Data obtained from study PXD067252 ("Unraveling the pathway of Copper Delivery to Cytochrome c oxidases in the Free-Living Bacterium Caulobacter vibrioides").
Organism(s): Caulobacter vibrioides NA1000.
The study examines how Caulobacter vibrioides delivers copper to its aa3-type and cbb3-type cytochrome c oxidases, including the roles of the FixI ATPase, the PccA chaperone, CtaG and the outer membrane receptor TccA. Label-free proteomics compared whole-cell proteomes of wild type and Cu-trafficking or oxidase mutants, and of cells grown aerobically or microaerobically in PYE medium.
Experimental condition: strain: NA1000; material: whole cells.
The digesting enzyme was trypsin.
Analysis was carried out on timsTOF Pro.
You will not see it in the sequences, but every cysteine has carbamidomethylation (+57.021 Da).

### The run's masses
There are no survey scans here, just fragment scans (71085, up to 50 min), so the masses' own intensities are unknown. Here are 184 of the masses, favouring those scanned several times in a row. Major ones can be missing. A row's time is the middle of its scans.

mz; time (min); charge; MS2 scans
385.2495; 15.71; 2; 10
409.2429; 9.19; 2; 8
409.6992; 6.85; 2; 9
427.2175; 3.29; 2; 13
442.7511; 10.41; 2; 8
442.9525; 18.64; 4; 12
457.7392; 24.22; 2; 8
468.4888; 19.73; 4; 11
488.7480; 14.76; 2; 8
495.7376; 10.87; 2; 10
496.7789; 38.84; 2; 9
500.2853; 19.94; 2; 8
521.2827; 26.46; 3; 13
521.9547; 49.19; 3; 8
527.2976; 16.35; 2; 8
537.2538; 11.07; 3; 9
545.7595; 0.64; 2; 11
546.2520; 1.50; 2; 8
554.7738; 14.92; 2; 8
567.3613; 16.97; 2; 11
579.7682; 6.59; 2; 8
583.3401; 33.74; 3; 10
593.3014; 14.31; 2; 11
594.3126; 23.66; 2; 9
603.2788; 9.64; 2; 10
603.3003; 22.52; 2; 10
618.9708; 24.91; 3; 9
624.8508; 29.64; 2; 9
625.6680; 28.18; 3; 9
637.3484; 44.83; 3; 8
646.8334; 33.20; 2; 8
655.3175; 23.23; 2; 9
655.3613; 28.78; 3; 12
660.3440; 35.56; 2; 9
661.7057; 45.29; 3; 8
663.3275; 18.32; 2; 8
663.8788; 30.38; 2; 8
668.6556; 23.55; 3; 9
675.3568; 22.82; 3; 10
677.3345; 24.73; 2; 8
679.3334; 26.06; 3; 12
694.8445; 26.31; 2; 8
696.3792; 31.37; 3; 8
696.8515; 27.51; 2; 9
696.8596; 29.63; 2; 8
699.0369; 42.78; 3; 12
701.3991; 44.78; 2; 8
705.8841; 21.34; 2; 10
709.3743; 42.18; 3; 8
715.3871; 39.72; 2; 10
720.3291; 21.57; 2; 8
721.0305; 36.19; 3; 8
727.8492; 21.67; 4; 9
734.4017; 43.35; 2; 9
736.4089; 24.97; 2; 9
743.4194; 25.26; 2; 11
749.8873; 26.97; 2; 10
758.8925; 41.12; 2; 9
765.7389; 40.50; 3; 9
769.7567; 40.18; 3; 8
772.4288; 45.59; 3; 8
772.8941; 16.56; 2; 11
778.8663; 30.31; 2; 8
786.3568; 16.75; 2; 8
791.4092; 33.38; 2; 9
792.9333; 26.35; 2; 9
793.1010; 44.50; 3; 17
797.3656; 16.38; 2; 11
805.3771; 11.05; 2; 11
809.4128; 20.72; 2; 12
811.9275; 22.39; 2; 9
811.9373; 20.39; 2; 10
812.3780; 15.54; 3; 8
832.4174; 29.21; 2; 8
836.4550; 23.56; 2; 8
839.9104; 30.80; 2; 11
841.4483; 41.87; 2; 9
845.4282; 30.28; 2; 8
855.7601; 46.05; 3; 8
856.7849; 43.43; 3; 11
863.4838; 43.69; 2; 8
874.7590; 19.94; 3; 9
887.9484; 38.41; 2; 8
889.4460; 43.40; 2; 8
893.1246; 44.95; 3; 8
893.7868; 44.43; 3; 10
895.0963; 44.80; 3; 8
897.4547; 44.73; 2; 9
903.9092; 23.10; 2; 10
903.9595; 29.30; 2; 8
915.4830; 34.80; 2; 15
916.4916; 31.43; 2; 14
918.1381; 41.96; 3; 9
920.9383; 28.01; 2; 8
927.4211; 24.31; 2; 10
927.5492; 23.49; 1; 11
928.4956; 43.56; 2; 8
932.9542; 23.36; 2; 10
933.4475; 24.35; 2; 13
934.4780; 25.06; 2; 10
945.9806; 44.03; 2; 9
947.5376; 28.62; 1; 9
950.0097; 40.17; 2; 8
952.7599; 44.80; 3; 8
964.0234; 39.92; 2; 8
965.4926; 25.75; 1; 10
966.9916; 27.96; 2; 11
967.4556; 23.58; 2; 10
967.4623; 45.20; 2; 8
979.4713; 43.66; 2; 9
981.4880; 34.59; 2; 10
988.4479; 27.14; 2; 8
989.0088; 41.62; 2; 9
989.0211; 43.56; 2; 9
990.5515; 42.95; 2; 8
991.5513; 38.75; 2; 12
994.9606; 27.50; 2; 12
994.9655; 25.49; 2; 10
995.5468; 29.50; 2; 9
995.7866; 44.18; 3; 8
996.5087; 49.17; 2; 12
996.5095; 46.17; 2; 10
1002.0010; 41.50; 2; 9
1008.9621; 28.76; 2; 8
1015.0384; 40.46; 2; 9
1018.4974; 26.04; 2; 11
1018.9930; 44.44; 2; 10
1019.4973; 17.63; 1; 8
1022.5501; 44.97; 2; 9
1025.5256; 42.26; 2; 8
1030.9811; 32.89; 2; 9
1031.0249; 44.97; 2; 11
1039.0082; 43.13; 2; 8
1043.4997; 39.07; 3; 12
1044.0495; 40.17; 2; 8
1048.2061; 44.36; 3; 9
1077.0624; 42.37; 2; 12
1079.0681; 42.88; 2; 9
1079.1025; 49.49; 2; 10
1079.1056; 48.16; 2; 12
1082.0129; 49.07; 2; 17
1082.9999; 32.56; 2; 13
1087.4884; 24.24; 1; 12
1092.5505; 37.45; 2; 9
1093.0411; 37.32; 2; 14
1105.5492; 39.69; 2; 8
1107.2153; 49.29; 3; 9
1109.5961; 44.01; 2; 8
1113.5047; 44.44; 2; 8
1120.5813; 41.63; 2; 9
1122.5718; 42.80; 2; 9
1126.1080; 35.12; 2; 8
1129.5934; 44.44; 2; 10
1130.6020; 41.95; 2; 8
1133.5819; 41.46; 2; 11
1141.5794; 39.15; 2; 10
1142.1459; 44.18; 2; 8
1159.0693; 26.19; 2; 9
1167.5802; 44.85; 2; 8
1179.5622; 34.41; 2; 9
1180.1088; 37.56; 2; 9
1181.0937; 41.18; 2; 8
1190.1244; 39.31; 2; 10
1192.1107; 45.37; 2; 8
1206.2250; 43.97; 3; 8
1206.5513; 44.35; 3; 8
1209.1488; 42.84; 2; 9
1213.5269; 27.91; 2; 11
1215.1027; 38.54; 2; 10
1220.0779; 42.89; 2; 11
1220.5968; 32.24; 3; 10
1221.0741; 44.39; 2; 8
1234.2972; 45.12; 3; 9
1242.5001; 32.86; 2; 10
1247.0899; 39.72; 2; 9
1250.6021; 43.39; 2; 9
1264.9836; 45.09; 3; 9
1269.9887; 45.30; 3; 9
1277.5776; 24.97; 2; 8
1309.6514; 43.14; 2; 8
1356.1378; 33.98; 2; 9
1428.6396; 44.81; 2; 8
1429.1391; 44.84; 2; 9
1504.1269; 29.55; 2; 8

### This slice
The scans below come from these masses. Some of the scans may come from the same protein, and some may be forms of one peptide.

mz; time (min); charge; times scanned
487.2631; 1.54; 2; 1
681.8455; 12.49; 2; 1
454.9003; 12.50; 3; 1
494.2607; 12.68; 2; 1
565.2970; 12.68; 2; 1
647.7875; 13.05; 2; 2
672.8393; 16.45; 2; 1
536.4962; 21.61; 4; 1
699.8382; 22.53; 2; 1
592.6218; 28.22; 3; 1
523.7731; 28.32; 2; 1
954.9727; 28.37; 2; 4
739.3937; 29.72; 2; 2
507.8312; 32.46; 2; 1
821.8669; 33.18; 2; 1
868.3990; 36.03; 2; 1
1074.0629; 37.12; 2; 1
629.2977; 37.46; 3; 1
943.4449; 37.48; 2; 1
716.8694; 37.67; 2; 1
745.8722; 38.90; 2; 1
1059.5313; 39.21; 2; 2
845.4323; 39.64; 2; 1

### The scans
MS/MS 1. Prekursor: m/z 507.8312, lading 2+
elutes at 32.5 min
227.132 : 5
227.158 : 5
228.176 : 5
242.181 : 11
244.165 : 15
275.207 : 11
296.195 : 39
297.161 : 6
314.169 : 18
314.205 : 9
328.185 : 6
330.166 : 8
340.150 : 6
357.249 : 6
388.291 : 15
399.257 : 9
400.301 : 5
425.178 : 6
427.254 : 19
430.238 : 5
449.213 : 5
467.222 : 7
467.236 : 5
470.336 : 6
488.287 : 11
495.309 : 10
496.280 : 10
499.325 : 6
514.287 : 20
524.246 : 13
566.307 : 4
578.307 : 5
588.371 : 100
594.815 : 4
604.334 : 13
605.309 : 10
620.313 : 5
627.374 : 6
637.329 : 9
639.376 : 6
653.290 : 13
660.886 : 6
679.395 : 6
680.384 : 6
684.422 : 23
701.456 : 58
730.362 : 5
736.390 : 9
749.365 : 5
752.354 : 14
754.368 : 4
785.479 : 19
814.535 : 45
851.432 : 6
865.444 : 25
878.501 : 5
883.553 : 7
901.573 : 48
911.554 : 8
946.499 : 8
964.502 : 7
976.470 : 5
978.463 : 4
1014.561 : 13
Interpreted peaks:
  588.371 y5
  701.456 y6
  901.573 y8
  814.535 y7
  296.195 b3-H2O
  684.422 y6-NH3
  427.254 internal LIAE
  314.169 internal IAE
  388.291 y3
  275.207 y2
  399.257 y7-NH3(2+)
  314.205 b3
  883.553 y8-H2O
  499.325 parent-NH3(2+)
  627.374 b6
Peptide: LSLIAEIKK, 99%
Source protein: Indole-3-glycerol phosphate synthase (trpC, B8GWP9)

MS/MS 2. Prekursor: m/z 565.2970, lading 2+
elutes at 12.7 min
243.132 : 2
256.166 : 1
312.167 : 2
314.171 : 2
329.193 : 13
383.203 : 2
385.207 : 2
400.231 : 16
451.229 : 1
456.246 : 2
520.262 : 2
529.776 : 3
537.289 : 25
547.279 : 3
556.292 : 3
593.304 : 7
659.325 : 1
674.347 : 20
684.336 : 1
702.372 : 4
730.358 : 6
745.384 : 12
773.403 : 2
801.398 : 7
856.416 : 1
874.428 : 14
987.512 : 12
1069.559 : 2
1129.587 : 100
Interpreted peaks:
  1129.587 parent
  537.289 y5
  674.347 y6
  400.231 y4
  874.428 y8
  329.193 y3
  745.384 y7
  987.512 y9
  801.398 b8
  593.304 b6
  730.358 b7
  702.372 a7
  529.776 y10(2+)
  556.292 parent-H2O(2+)
  243.132 internal LE
  385.207 b4
  456.246 b5
  314.171 internal ALE
  312.167 y3-NH3
  520.262 y5-NH3
  383.203 y4-NH3
  773.403 a8
  856.416 y8-H2O
  451.229 internal LEAH
  256.166 b3
Peptide: AALEAHHAPGR, 99%
Source protein: Indole-3-glycerol phosphate synthase (trpC, B8GWP9)

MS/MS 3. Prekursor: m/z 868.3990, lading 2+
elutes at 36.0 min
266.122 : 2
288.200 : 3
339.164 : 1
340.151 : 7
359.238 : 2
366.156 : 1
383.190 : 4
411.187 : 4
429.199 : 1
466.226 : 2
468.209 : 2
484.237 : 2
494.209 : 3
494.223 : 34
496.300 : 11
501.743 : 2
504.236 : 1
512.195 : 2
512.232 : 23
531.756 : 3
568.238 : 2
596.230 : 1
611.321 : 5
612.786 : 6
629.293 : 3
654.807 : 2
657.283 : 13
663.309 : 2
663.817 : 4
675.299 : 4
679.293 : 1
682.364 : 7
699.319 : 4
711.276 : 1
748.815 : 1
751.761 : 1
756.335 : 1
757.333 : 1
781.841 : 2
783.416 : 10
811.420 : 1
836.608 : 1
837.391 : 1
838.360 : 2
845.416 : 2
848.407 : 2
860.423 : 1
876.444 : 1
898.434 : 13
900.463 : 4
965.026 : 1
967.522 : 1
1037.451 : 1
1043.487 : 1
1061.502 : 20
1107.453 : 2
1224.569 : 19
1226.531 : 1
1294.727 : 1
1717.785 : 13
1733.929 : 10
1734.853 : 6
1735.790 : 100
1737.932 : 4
Interpreted peaks:
  1735.790 parent
  494.223 b5-H2O
  512.232 b5
  1061.502 y9
  1224.569 y10
  657.283 b6-H2O
  898.434 y8
  496.300 y4
  783.416 y7
  340.151 b3
  682.364 y6
  612.786 y10(2+)
  611.321 y5
  383.190 a4
  411.187 b4
  675.299 b6
  288.200 y2
  663.309 y11(2+)
  838.360 b7
  359.238 y3
  1107.453 b10-H2O
  484.237 a5
  756.335 y13(2+)
  1043.487 y9-H2O
Peptide: [Gln->pyro-Glu]-QLDATYYDTADHALR, 99%
Source protein: Triphosphate tunnel metalloenzyme family protein (CCNA_03637, A0A0H3CDM4)

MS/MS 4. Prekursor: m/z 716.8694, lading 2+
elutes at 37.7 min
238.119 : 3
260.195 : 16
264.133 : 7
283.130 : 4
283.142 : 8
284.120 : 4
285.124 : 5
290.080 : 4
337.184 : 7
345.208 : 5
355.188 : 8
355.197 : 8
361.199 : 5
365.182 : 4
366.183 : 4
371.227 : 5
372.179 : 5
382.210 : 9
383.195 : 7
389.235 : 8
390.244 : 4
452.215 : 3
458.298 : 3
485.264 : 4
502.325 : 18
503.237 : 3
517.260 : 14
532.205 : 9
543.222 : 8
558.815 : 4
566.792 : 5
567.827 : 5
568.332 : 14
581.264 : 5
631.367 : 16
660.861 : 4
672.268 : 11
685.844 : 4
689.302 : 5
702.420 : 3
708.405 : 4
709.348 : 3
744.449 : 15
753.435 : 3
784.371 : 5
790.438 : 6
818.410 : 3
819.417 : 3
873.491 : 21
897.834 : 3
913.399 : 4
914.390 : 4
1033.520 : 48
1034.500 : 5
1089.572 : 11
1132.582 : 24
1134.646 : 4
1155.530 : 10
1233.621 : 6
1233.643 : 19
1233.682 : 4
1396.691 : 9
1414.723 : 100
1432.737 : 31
Interpreted peaks:
  1033.520 y8
  1432.737 parent
  1132.582 y9
  873.491 y7
  1233.643 y10
  502.325 y4
  631.367 y5
  260.195 y2
  744.449 y6
  517.260 y8(2+)
  672.268 b6-NH3
  1155.530 b10-H2O
  532.205 internal CELE
  382.210 b4-H2O
  389.235 y3
  283.142 b3-H2O
  543.222 b5-NH3
  383.195 b4-NH3
  784.371 b7-H2O
  689.302 b6
  371.227 y3-H2O
  566.792 y9(2+)
  913.399 b8-H2O
  290.080 internal CE
  914.390 b8-NH3
  284.120 b3-NH3
Peptide: QATVCELELELK, 99%
Source protein: Triphosphate tunnel metalloenzyme family protein (CCNA_03637, A0A0H3CDM4)

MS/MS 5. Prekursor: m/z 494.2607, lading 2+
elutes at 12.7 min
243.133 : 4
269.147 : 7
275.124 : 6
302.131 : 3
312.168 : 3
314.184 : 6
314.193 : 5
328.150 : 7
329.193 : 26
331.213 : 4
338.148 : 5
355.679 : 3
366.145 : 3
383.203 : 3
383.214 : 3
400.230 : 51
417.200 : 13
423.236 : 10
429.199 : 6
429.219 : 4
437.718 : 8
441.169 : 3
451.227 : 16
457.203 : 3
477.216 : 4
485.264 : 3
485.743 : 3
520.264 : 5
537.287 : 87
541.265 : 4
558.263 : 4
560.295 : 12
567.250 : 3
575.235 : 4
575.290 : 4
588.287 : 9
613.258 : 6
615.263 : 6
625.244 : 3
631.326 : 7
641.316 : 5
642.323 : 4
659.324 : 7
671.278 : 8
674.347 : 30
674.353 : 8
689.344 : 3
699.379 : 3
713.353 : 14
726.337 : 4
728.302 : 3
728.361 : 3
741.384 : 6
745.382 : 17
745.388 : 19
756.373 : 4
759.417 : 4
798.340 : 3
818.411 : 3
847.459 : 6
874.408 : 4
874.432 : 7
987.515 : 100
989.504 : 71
Relative to scan 2, this peptide measures about 142.07 Da lighter. The peaks in common include that scan's y3, y4, y5, y6, y7 and y8. Moved by the same mass: scan 2's b4 to 243.133 (b2 here), b6 to 451.227 (b4 here), b7 to 588.287 (b5 here), b8 to 659.324 (b6 here).
Interpreted peaks:
  987.515 parent
  537.287 y5
  400.230 y4
  674.347 y6
  329.193 y3
  745.388 y7
  451.227 b4
  417.200 internal AHHA
  560.295 a5
  423.236 a4
  588.287 b5
  437.718 y8(2+)
  631.326 a6
  874.432 y8
  659.324 b6
  269.147 y5(2+)
  275.124 internal HH
  429.199 y8-NH3(2+)
  641.316 b6-H2O
  338.148 internal EAH
  520.264 y5-NH3
  642.323 b6-H2O isotope
  243.133 b2
  756.373 b7
  728.361 y7-NH3
  485.743 parent-NH3(2+)
  383.203 y4-NH3
  312.168 y3-NH3
Peptide: LEAHHAPGR, 99%
Source protein: Indole-3-glycerol phosphate synthase (trpC, B8GWP9)

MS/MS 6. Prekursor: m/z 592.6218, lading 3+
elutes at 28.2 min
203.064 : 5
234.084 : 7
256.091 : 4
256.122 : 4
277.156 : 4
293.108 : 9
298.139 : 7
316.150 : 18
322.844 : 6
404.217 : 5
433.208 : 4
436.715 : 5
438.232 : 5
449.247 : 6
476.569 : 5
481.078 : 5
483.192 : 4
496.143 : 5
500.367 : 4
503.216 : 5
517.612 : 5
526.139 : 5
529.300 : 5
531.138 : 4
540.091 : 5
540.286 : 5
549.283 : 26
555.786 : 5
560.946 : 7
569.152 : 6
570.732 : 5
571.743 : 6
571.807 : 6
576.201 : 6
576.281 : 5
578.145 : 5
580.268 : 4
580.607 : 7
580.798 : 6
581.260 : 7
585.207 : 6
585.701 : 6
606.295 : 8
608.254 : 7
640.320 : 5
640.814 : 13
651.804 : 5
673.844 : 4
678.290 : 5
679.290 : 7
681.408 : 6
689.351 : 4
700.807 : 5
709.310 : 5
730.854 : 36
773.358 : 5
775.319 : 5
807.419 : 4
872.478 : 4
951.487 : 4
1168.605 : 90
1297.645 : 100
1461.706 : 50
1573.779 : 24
Interpreted peaks:
  1297.645 y12
  1168.605 y11
  730.854 y13(2+)
  549.283 y10(2+)
  1573.779 y14
  316.150 b3
  640.814 y12-NH3(2+)
  608.254 b5
  298.139 b3-H2O
  679.290 b6
  203.064 b2
  640.320 y12-H2O(2+)
  404.217 y7-NH3(2+)
  807.419 y7-NH3
  277.156 internal LY
Peptide: DSLYEAMAATGHRPTR, 90%
Source protein: GntR-family transcriptional regulator (CCNA_00570, A0A0H3C5S5)

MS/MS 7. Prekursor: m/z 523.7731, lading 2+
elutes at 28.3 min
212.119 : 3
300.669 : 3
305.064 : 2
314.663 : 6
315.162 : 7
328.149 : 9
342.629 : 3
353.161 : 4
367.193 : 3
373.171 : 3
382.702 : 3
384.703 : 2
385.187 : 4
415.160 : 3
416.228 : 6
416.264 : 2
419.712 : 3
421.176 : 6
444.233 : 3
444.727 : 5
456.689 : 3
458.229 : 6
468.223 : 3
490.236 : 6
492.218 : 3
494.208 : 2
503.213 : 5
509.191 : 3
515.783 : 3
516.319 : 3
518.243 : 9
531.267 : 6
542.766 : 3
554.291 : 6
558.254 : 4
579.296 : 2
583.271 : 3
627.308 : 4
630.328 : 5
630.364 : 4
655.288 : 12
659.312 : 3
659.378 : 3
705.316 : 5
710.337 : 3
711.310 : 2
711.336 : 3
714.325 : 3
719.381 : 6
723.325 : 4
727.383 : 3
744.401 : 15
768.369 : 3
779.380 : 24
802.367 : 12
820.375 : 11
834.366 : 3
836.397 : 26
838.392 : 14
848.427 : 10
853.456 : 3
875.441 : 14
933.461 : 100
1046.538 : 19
Interpreted peaks: nothing assigned
Peptide: none found

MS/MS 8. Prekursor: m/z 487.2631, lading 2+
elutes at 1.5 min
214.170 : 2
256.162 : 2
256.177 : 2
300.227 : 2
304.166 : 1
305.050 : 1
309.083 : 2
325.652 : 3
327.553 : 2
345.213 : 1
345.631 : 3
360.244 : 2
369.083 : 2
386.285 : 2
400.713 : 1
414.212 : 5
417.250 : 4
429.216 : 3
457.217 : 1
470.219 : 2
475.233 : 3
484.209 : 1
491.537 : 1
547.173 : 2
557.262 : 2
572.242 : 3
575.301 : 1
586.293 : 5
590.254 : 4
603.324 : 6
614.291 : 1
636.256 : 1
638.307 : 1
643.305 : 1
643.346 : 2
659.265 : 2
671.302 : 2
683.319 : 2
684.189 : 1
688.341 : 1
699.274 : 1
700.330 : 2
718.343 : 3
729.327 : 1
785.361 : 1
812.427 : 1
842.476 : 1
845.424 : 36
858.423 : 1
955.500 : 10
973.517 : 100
Interpreted peaks:
  973.517 parent
  603.324 y6
  586.293 y6-NH3
  414.212 b8(2+)
  417.250 y4
  429.216 y8-NH3(2+)
  718.343 y7
  256.177 b2
  557.262 b5
  700.330 y7-H2O
  671.302 b7
  614.291 b6
Peptide: VRDGEGGRK, 90%
Source protein: Triphosphate tunnel metalloenzyme family protein (CCNA_03637, A0A0H3CDM4)

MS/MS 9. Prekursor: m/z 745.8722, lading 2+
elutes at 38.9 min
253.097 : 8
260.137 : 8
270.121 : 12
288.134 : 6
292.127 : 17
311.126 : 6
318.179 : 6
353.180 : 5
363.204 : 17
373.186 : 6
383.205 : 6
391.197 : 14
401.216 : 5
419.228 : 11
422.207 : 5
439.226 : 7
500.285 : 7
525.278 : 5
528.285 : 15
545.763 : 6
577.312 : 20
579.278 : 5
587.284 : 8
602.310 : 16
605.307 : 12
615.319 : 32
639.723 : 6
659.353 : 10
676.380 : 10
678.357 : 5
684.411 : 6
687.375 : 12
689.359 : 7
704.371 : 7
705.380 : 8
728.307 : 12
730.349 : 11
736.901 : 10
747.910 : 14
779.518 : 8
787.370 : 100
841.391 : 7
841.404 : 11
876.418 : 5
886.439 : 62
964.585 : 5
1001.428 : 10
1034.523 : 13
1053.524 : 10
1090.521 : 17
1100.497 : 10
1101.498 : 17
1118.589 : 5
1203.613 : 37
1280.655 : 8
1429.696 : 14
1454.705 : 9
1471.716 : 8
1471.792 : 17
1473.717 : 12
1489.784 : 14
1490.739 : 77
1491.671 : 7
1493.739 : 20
Interpreted peaks:
  787.370 y8
  1490.739 parent
  886.439 y9
  1203.613 y12
  615.319 y6
  577.312 a5
  1090.521 y11
  602.310 y12(2+)
  528.285 y5
  605.307 b5
  270.121 b2-H2O
  419.228 internal TLGF
  730.349 y7
  676.380 a6
  260.137 a2
  704.371 b6
  545.763 y11(2+)
  318.179 internal LGF
  383.205 b3-H2O
  288.134 b2
  876.418 b8
  401.216 b3
Peptide: WTLGFVGDSPQGAR, 99%
Source protein: Phospho-2-dehydro-3-deoxyheptonate aldolase (CCNA_02385, A0A0H3CBY3)

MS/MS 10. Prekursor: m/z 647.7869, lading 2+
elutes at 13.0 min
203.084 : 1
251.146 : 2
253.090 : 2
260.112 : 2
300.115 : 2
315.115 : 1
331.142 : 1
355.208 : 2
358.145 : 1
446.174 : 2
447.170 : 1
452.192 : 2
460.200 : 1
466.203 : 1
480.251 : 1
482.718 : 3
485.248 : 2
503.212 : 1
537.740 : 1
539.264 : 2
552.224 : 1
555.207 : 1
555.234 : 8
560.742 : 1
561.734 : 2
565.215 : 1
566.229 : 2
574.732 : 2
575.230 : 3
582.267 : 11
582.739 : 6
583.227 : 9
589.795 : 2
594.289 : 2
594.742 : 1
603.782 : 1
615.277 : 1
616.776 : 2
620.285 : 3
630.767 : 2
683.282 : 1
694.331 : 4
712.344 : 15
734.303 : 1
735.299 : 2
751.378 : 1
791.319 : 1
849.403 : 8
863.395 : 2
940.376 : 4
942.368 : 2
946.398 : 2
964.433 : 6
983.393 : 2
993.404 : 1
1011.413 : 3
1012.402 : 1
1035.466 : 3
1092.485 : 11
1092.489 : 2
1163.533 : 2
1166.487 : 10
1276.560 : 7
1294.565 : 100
Interpreted peaks:
  1294.565 parent
  712.344 y6
  582.267 y11(2+)
  583.227 b6
  849.403 y7
  555.234 a6
  964.433 y8
  694.331 y6-H2O
  940.376 b9
  1035.466 y9
  1011.413 b10
  575.230 b11(2+) isotope
  482.718 y8(2+)
  574.732 b11(2+)
  355.208 y3
  446.174 b5
  1092.489 y10
  1163.533 y11
  565.215 b6-H2O
  993.404 b10-H2O
  331.142 b4
  358.145 internal PME
  537.740 y10-H2O(2+)
  203.084 b2
Peptide: MAGADHPMEAHK, 99%
Source protein: Enoyl-CoA hydratase (CCNA_00996, A0A0H3C8D1)

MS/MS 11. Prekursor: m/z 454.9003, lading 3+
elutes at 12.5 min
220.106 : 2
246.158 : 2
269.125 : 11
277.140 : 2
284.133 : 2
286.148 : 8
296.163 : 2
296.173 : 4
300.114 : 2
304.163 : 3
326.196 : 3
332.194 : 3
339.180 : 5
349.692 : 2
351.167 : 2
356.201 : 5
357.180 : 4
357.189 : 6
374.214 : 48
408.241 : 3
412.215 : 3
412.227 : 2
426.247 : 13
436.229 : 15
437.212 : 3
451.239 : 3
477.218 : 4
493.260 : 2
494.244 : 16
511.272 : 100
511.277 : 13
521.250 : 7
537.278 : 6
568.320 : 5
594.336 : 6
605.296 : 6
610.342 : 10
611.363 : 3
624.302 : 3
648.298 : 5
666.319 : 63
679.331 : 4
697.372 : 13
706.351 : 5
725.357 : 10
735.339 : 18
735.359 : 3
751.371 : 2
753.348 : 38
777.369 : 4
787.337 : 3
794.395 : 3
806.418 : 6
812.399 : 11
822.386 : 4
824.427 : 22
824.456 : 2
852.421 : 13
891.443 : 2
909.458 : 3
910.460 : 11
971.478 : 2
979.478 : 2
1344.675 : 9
Interpreted peaks:
  511.272 y4
  666.319 b6
  374.214 y3
  753.348 b7
  824.427 a8
  735.339 b7-H2O
  494.244 y4-NH3
  436.229 b4-H2O
  852.421 b8
  697.372 y6
  812.399 y7
  269.125 b2-NH3
  725.357 a7
  610.342 y5
  286.148 b2
  357.189 y3-NH3
  356.201 y3-H2O
  909.458 y8
  437.212 b4-NH3
  794.395 y7-H2O
  493.260 y4-H2O
  891.443 y8-H2O
  246.158 y2
Peptide: ERPAPDSVHQAR, 99%
Source protein: Triphosphate tunnel metalloenzyme family protein (CCNA_03637, A0A0H3CDM4)

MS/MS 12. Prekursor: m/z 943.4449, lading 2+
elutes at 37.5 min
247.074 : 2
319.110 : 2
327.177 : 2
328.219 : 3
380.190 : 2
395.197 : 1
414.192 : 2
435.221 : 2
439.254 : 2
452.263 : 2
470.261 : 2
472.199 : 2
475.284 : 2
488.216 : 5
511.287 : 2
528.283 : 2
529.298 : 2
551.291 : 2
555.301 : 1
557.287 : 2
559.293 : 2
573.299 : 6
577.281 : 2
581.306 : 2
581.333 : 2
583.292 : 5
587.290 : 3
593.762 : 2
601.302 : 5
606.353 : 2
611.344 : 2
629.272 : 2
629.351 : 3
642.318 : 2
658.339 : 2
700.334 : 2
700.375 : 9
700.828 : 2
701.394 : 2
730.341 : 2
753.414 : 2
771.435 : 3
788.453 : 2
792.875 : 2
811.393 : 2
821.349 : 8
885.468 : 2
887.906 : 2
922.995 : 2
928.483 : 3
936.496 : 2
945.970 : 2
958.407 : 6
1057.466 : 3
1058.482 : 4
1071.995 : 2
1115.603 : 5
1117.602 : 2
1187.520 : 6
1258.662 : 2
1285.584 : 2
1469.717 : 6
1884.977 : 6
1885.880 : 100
Interpreted peaks:
  1885.880 parent
  700.375 b7
  821.349 y7
  958.407 y8
  1469.717 y13
  583.292 b6-H2O
  488.216 b5
  601.302 b6
  1057.466 y9
  928.483 b9
  1285.584 y11
  811.393 b8-H2O
  792.875 y14(2+)
  577.281 y5
  593.762 y10(2+)
Peptide: LGMDALVEVHDEAEMAR, 99%
Source protein: Indole-3-glycerol phosphate synthase (trpC, B8GWP9)

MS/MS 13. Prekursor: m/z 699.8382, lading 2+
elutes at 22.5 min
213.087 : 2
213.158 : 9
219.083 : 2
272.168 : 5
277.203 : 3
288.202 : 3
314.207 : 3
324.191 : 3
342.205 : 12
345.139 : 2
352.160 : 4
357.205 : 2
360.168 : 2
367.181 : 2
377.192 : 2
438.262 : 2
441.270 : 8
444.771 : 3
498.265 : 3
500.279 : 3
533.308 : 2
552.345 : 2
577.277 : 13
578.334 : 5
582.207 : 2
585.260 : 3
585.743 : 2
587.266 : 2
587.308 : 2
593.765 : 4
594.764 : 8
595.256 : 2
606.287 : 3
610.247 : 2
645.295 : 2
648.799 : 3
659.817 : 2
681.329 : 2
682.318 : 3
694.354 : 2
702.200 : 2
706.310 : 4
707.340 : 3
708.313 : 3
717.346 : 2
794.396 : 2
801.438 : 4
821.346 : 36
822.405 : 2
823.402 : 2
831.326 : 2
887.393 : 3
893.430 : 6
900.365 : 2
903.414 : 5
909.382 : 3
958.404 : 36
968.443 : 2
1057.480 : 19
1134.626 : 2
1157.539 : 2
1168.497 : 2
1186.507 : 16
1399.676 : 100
Relative to scan 12, the neutral mass is about 487.21 Da lighter. The peaks in common include scan 12's y5, y7, y8, y9 and y10(2+). Moved by the same mass: that scan's b7 to 213.158 (b2 here), b9 to 441.270 (b4 here).
Interpreted peaks:
  958.404 y8
  821.346 y7
  1057.480 y9
  1186.507 y10
  577.277 y5
  342.205 b3
  213.158 b2
  441.270 b4
  893.430 b8
  578.334 b5
  352.160 internal VHD
  706.310 y6
  593.765 y10(2+)
  324.191 b3-H2O
  314.207 a3
  360.168 y3-NH3
  1168.497 y10-H2O
  822.405 b7
  377.192 y3
Peptide: LVEVHDEAEMAR, 99%
Source protein: Indole-3-glycerol phosphate synthase (trpC, B8GWP9)

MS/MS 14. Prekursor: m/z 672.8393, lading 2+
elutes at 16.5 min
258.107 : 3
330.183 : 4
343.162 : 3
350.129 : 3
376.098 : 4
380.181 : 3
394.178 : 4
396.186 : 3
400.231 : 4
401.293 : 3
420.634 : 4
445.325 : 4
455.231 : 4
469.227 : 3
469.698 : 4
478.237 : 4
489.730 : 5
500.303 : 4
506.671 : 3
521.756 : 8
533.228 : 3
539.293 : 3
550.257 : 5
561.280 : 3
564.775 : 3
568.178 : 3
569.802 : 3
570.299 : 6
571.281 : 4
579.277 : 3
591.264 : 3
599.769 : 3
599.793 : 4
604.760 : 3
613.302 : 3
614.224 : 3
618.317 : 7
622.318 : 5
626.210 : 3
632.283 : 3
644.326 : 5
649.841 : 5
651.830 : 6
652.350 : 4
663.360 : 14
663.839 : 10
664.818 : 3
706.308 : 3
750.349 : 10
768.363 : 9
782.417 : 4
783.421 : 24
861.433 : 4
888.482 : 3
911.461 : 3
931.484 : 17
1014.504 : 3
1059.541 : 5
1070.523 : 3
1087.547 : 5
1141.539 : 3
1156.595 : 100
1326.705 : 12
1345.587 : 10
Interpreted peaks:
  1156.595 y10
  931.484 y8
  663.839 parent-H2O(2+)
  521.756 y9-NH3(2+)
  618.317 y5
  570.299 y10-NH3(2+)
  622.318 y11(2+)
  1059.541 y9
  571.281 b10(2+)
  599.793 b11(2+)
  569.802 y10-H2O(2+)
  613.302 y11-H2O(2+)
  591.264 b11-NH3(2+)
  396.186 b4-H2O
  1141.539 b10
Peptide: TSPQALEREEGK, 99%
Source protein: Enoyl-CoA hydratase (CCNA_00996, A0A0H3C8D1)

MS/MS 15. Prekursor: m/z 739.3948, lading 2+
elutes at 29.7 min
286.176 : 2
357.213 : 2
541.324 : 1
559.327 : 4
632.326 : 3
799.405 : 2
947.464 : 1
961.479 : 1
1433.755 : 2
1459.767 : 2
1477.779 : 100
Interpreted peaks:
  1477.779 parent
  559.327 y4
  632.326 y12(2+)
  799.405 y7-NH3
  357.213 b4
  286.176 b3
  961.479 y8-H2O
  541.324 y4-H2O
Peptide: TIAAAAYAADRLDR, 90%
Source protein: Triphosphate tunnel metalloenzyme family protein (CCNA_03637, A0A0H3CDM4)

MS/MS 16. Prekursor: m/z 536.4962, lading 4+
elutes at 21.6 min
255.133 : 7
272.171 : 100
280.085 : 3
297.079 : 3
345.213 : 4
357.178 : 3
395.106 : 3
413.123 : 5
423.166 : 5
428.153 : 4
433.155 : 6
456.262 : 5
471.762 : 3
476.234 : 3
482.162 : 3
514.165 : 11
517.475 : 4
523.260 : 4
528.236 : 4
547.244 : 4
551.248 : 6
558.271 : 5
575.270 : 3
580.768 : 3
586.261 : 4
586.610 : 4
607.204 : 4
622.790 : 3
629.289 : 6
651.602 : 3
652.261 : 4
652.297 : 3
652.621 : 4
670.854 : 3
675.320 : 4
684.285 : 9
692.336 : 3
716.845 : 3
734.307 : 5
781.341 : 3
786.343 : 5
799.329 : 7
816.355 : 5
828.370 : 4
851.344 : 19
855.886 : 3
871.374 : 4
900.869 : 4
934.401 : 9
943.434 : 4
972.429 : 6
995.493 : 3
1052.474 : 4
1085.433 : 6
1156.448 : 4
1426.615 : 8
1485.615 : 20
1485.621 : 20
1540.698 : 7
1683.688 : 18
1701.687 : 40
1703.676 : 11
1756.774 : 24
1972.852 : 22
Interpreted peaks:
  272.171 y2
  1756.774 b15
  1972.852 y16
  684.285 y5
  934.401 y15-H2O(2+)
  1540.698 y12
  629.289 y15(3+)
  433.155 internal SETD
  413.123 internal HCD
  828.370 y13(2+)
  586.261 b15(3+)
Peptide: AVSETDLADRYHTHCDPR, 90%
Source protein: Phospho-2-dehydro-3-deoxyheptonate aldolase (CCNA_02385, A0A0H3CBY3)

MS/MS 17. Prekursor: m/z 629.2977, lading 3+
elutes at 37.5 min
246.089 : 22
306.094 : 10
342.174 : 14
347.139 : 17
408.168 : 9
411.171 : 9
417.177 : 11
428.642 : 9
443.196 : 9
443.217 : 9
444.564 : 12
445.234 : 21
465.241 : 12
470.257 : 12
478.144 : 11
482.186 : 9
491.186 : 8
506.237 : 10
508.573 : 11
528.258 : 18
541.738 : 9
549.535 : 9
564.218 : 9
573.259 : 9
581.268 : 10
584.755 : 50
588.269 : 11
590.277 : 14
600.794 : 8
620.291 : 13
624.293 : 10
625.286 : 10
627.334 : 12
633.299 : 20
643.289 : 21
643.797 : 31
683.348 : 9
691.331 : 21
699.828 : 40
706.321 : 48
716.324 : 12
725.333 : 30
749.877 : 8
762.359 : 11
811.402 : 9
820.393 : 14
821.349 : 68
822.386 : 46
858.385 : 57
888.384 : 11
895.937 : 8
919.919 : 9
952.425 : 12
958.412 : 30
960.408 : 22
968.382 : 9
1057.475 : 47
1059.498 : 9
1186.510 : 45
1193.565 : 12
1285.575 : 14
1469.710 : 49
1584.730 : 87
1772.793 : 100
Same neutral mass as scan 12, in a different charge state and at about the same time. Recurring here: that scan's y7, y8, y9, y11 and y13.
Interpreted peaks:
  1772.793 y16
  1584.730 y14
  821.349 y7
  858.385 y15(2+)
  584.755 y10-H2O(2+)
  1469.710 y13
  706.321 y6
  1057.475 y9
  1186.510 y10
  699.828 y12(2+)
  643.797 y11(2+) isotope
  958.412 y8
  691.331 y12-NH3(2+)
  643.289 y11(2+)
  1285.575 y11
  465.241 internal VEVH
  417.177 b4
  506.237 y4
  811.402 b8-H2O
  411.171 y7(2+)
Peptide: LGMDALVEVHDEAEMAR, 99%
Source protein: Indole-3-glycerol phosphate synthase (trpC, B8GWP9)

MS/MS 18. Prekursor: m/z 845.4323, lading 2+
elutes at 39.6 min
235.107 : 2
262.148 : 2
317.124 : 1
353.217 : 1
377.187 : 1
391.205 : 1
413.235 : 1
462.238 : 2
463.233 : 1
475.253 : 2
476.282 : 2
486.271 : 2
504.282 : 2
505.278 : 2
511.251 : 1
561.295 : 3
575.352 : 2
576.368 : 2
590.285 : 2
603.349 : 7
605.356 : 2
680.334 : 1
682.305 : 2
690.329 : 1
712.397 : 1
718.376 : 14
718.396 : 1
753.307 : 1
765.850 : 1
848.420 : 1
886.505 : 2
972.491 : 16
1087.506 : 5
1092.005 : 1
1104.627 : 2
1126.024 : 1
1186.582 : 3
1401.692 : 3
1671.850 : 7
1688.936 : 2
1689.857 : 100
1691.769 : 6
Interpreted peaks:
  1689.857 parent
  972.491 y8
  718.376 b6
  603.349 b5
  1087.506 y9
  561.295 y5
  1186.582 y10
  504.282 b4
  575.352 a5
  476.282 a4
  475.253 internal DFLV
  462.238 y4
  262.148 y2
  486.271 b4-H2O
  391.205 b3
Peptide: KDFLVDPWQVAESR, 99%
Source protein: Indole-3-glycerol phosphate synthase (trpC, B8GWP9)

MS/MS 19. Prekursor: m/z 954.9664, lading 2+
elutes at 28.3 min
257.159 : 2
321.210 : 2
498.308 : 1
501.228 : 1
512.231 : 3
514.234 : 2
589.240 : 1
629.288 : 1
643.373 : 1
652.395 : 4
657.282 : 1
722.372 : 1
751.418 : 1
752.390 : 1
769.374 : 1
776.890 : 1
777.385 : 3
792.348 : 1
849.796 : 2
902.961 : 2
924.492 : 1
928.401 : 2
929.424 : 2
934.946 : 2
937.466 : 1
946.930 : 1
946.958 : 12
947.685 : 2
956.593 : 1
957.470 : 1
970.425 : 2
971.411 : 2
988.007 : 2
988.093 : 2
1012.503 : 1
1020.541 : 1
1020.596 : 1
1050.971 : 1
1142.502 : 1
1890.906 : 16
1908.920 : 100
Interpreted peaks:
  1908.920 parent
  652.395 y5
  512.231 b5-NH3
  970.425 b8
  1142.502 b10
  776.890 y13(2+)
  498.308 y4-NH3
Peptide: QLDATYYDTADHALRR, 90%
Source protein: Triphosphate tunnel metalloenzyme family protein (CCNA_03637, A0A0H3CDM4)

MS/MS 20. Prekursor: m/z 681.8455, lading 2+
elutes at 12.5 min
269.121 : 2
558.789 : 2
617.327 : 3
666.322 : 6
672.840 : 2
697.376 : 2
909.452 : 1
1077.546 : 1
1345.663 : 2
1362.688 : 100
The same neutral mass as scan 11, in a different charge state and at about the same time. Shared peaks include scan 11's b6, y6 and y8.
Interpreted peaks:
  1362.688 parent
  666.322 b6
  617.327 y11(2+)
  672.840 parent-H2O(2+)
  697.376 y6
  909.452 y8
  1077.546 y10
Peptide: ERPAPDSVHQAR, 90%
Source protein: Triphosphate tunnel metalloenzyme family protein (CCNA_03637, A0A0H3CDM4)

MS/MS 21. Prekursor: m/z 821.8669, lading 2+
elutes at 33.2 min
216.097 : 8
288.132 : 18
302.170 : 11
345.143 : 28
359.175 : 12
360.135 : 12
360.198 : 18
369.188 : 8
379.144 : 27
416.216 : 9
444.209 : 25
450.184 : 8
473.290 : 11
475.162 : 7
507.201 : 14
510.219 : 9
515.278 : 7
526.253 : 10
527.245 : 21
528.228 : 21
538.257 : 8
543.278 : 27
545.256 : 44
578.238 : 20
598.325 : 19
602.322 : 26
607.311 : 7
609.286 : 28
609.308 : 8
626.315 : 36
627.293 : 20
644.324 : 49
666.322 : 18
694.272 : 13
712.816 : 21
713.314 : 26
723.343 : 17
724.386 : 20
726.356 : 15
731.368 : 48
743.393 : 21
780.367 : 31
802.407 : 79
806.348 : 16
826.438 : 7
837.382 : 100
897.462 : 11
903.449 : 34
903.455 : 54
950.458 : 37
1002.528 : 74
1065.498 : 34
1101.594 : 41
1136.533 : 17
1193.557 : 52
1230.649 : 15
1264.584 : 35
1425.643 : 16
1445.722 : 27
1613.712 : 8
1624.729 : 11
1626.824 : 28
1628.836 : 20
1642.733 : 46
Interpreted peaks:
  837.382 y9
  1193.557 y13
  1642.733 parent
  950.458 y10
  1264.584 y14
  1065.498 y11
  780.367 y8
  379.144 b3
  713.314 y15(2+) isotope
  712.816 y15(2+)
  578.238 b6
  666.322 y6
  1136.533 y12
  723.343 y7
  806.348 b8
  507.201 b5
  360.135 internal CAGA
  609.308 y5
  538.257 y4
  450.184 b4
Peptide: AFCAGADLGGGGATFDR, 99%
Source protein: Enoyl-CoA hydratase (CCNA_00996, A0A0H3C8D1)

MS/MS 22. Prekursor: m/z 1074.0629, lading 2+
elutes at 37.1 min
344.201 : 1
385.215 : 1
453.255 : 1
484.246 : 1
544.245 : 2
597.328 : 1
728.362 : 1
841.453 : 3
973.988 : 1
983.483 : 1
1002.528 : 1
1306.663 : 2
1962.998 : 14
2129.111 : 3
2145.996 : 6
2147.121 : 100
Interpreted peaks:
  2147.121 parent
  1962.998 y18
  841.453 b8
  1306.663 y12
  597.328 b6
  728.362 b7
Peptide: AIPTDVMLPAHEEQGNLLAK, 60%
Source protein: Beta-lactamase, type II (CCNA_02223, A0A0H3C8I8), if the peptide is right

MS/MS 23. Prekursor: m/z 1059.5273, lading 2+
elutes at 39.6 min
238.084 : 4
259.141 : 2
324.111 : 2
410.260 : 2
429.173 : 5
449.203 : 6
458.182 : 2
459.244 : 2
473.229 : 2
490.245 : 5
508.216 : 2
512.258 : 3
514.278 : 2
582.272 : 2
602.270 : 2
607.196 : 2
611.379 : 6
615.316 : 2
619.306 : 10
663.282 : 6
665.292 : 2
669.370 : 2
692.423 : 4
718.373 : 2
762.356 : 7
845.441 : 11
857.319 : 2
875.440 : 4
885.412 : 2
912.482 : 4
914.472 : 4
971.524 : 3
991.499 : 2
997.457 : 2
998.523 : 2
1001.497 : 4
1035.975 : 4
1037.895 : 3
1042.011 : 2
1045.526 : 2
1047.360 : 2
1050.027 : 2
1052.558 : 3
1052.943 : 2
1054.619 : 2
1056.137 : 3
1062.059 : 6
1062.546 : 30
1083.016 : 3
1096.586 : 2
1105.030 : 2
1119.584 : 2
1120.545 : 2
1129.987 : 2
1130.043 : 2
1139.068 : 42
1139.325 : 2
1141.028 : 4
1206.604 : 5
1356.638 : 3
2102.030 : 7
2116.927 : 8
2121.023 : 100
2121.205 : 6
Interpreted peaks:
  845.441 y15(2+)
  762.356 b7
  663.282 b6
  429.173 b4
  1206.604 b11
  490.245 y4
  875.440 b8
  508.216 b5-H2O
Peptide: NAENPHVLMLSPPLDMSPR, 90%
Source protein: Short chain dehydrogenase (CCNA_00405, A0A0H3C4I2)

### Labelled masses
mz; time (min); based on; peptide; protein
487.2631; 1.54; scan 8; VRDGEGGRK; Triphosphate tunnel metalloenzyme family protein (A0A0H3CDM4)
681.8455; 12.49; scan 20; ERPAPDSVHQAR; Triphosphate tunnel metalloenzyme family protein (A0A0H3CDM4)
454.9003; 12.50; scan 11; ERPAPDSVHQAR; Triphosphate tunnel metalloenzyme family protein (A0A0H3CDM4)
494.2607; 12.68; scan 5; LEAHHAPGR; trpC
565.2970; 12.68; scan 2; AALEAHHAPGR; trpC
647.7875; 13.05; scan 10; MAGADHPMEAHK; Enoyl-CoA hydratase (A0A0H3C8D1)
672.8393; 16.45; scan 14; TSPQALEREEGK; Enoyl-CoA hydratase (A0A0H3C8D1)
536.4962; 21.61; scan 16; AVSETDLADRYHTHCDPR; Phospho-2-dehydro-3-deoxyheptonate aldolase (A0A0H3CBY3)
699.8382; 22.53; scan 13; LVEVHDEAEMAR; trpC
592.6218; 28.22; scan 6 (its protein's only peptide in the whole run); DSLYEAMAATGHRPTR; GntR-family transcriptional regulator (A0A0H3C5S5) (rests on one peptide)
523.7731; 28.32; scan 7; unlabelled; -
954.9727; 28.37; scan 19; QLDATYYDTADHALRR; Triphosphate tunnel metalloenzyme family protein (A0A0H3CDM4)
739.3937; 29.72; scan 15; TIAAAAYAADRLDR; Triphosphate tunnel metalloenzyme family protein (A0A0H3CDM4)
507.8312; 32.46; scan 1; LSLIAEIKK; trpC
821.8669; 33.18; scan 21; AFCAGADLGGGGATFDR; Enoyl-CoA hydratase (A0A0H3C8D1)
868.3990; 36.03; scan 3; [Gln->pyro-Glu]-QLDATYYDTADHALR; Triphosphate tunnel metalloenzyme family protein (A0A0H3CDM4)
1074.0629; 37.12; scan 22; AIPTDVMLPAHEEQGNLLAK (uncertain); Beta-lactamase, type II (A0A0H3C8I8), if the peptide is right
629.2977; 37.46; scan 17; LGMDALVEVHDEAEMAR; trpC
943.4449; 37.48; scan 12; LGMDALVEVHDEAEMAR; trpC
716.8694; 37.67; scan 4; QATVCELELELK; Triphosphate tunnel metalloenzyme family protein (A0A0H3CDM4)
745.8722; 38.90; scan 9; WTLGFVGDSPQGAR; Phospho-2-dehydro-3-deoxyheptonate aldolase (A0A0H3CBY3)
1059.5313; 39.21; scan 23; NAENPHVLMLSPPLDMSPR; Short chain dehydrogenase (A0A0H3C4I2)
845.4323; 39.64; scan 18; KDFLVDPWQVAESR; trpC

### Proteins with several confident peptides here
- Scans 1, 2, 5, 12, 13, 17 and 18: 6 peptides of Indole-3-glycerol phosphate synthase (trpC, B8GWP9). These scans cover residues 43-62, 121-134 and 163-179 of its 262 residues.
- Scans 3, 4, 8, 11, 15, 19 and 20: 6 peptides of Triphosphate tunnel metalloenzyme family protein (CCNA_03637, A0A0H3CDM4). These scans cover residues 49-64, 71-79, 161-172, 252-263 and 377-390 of its 509 residues.
- Scans 9 and 16: 2 peptides of Phospho-2-dehydro-3-deoxyheptonate aldolase (CCNA_02385, A0A0H3CBY3). These scans cover residues 186-199 and 412-429 of its 459 residues.
- Scans 10, 14 and 21: 3 peptides of Enoyl-CoA hydratase (CCNA_00996, A0A0H3C8D1). These scans cover residues 63-91 and 232-243 of its 294 residues.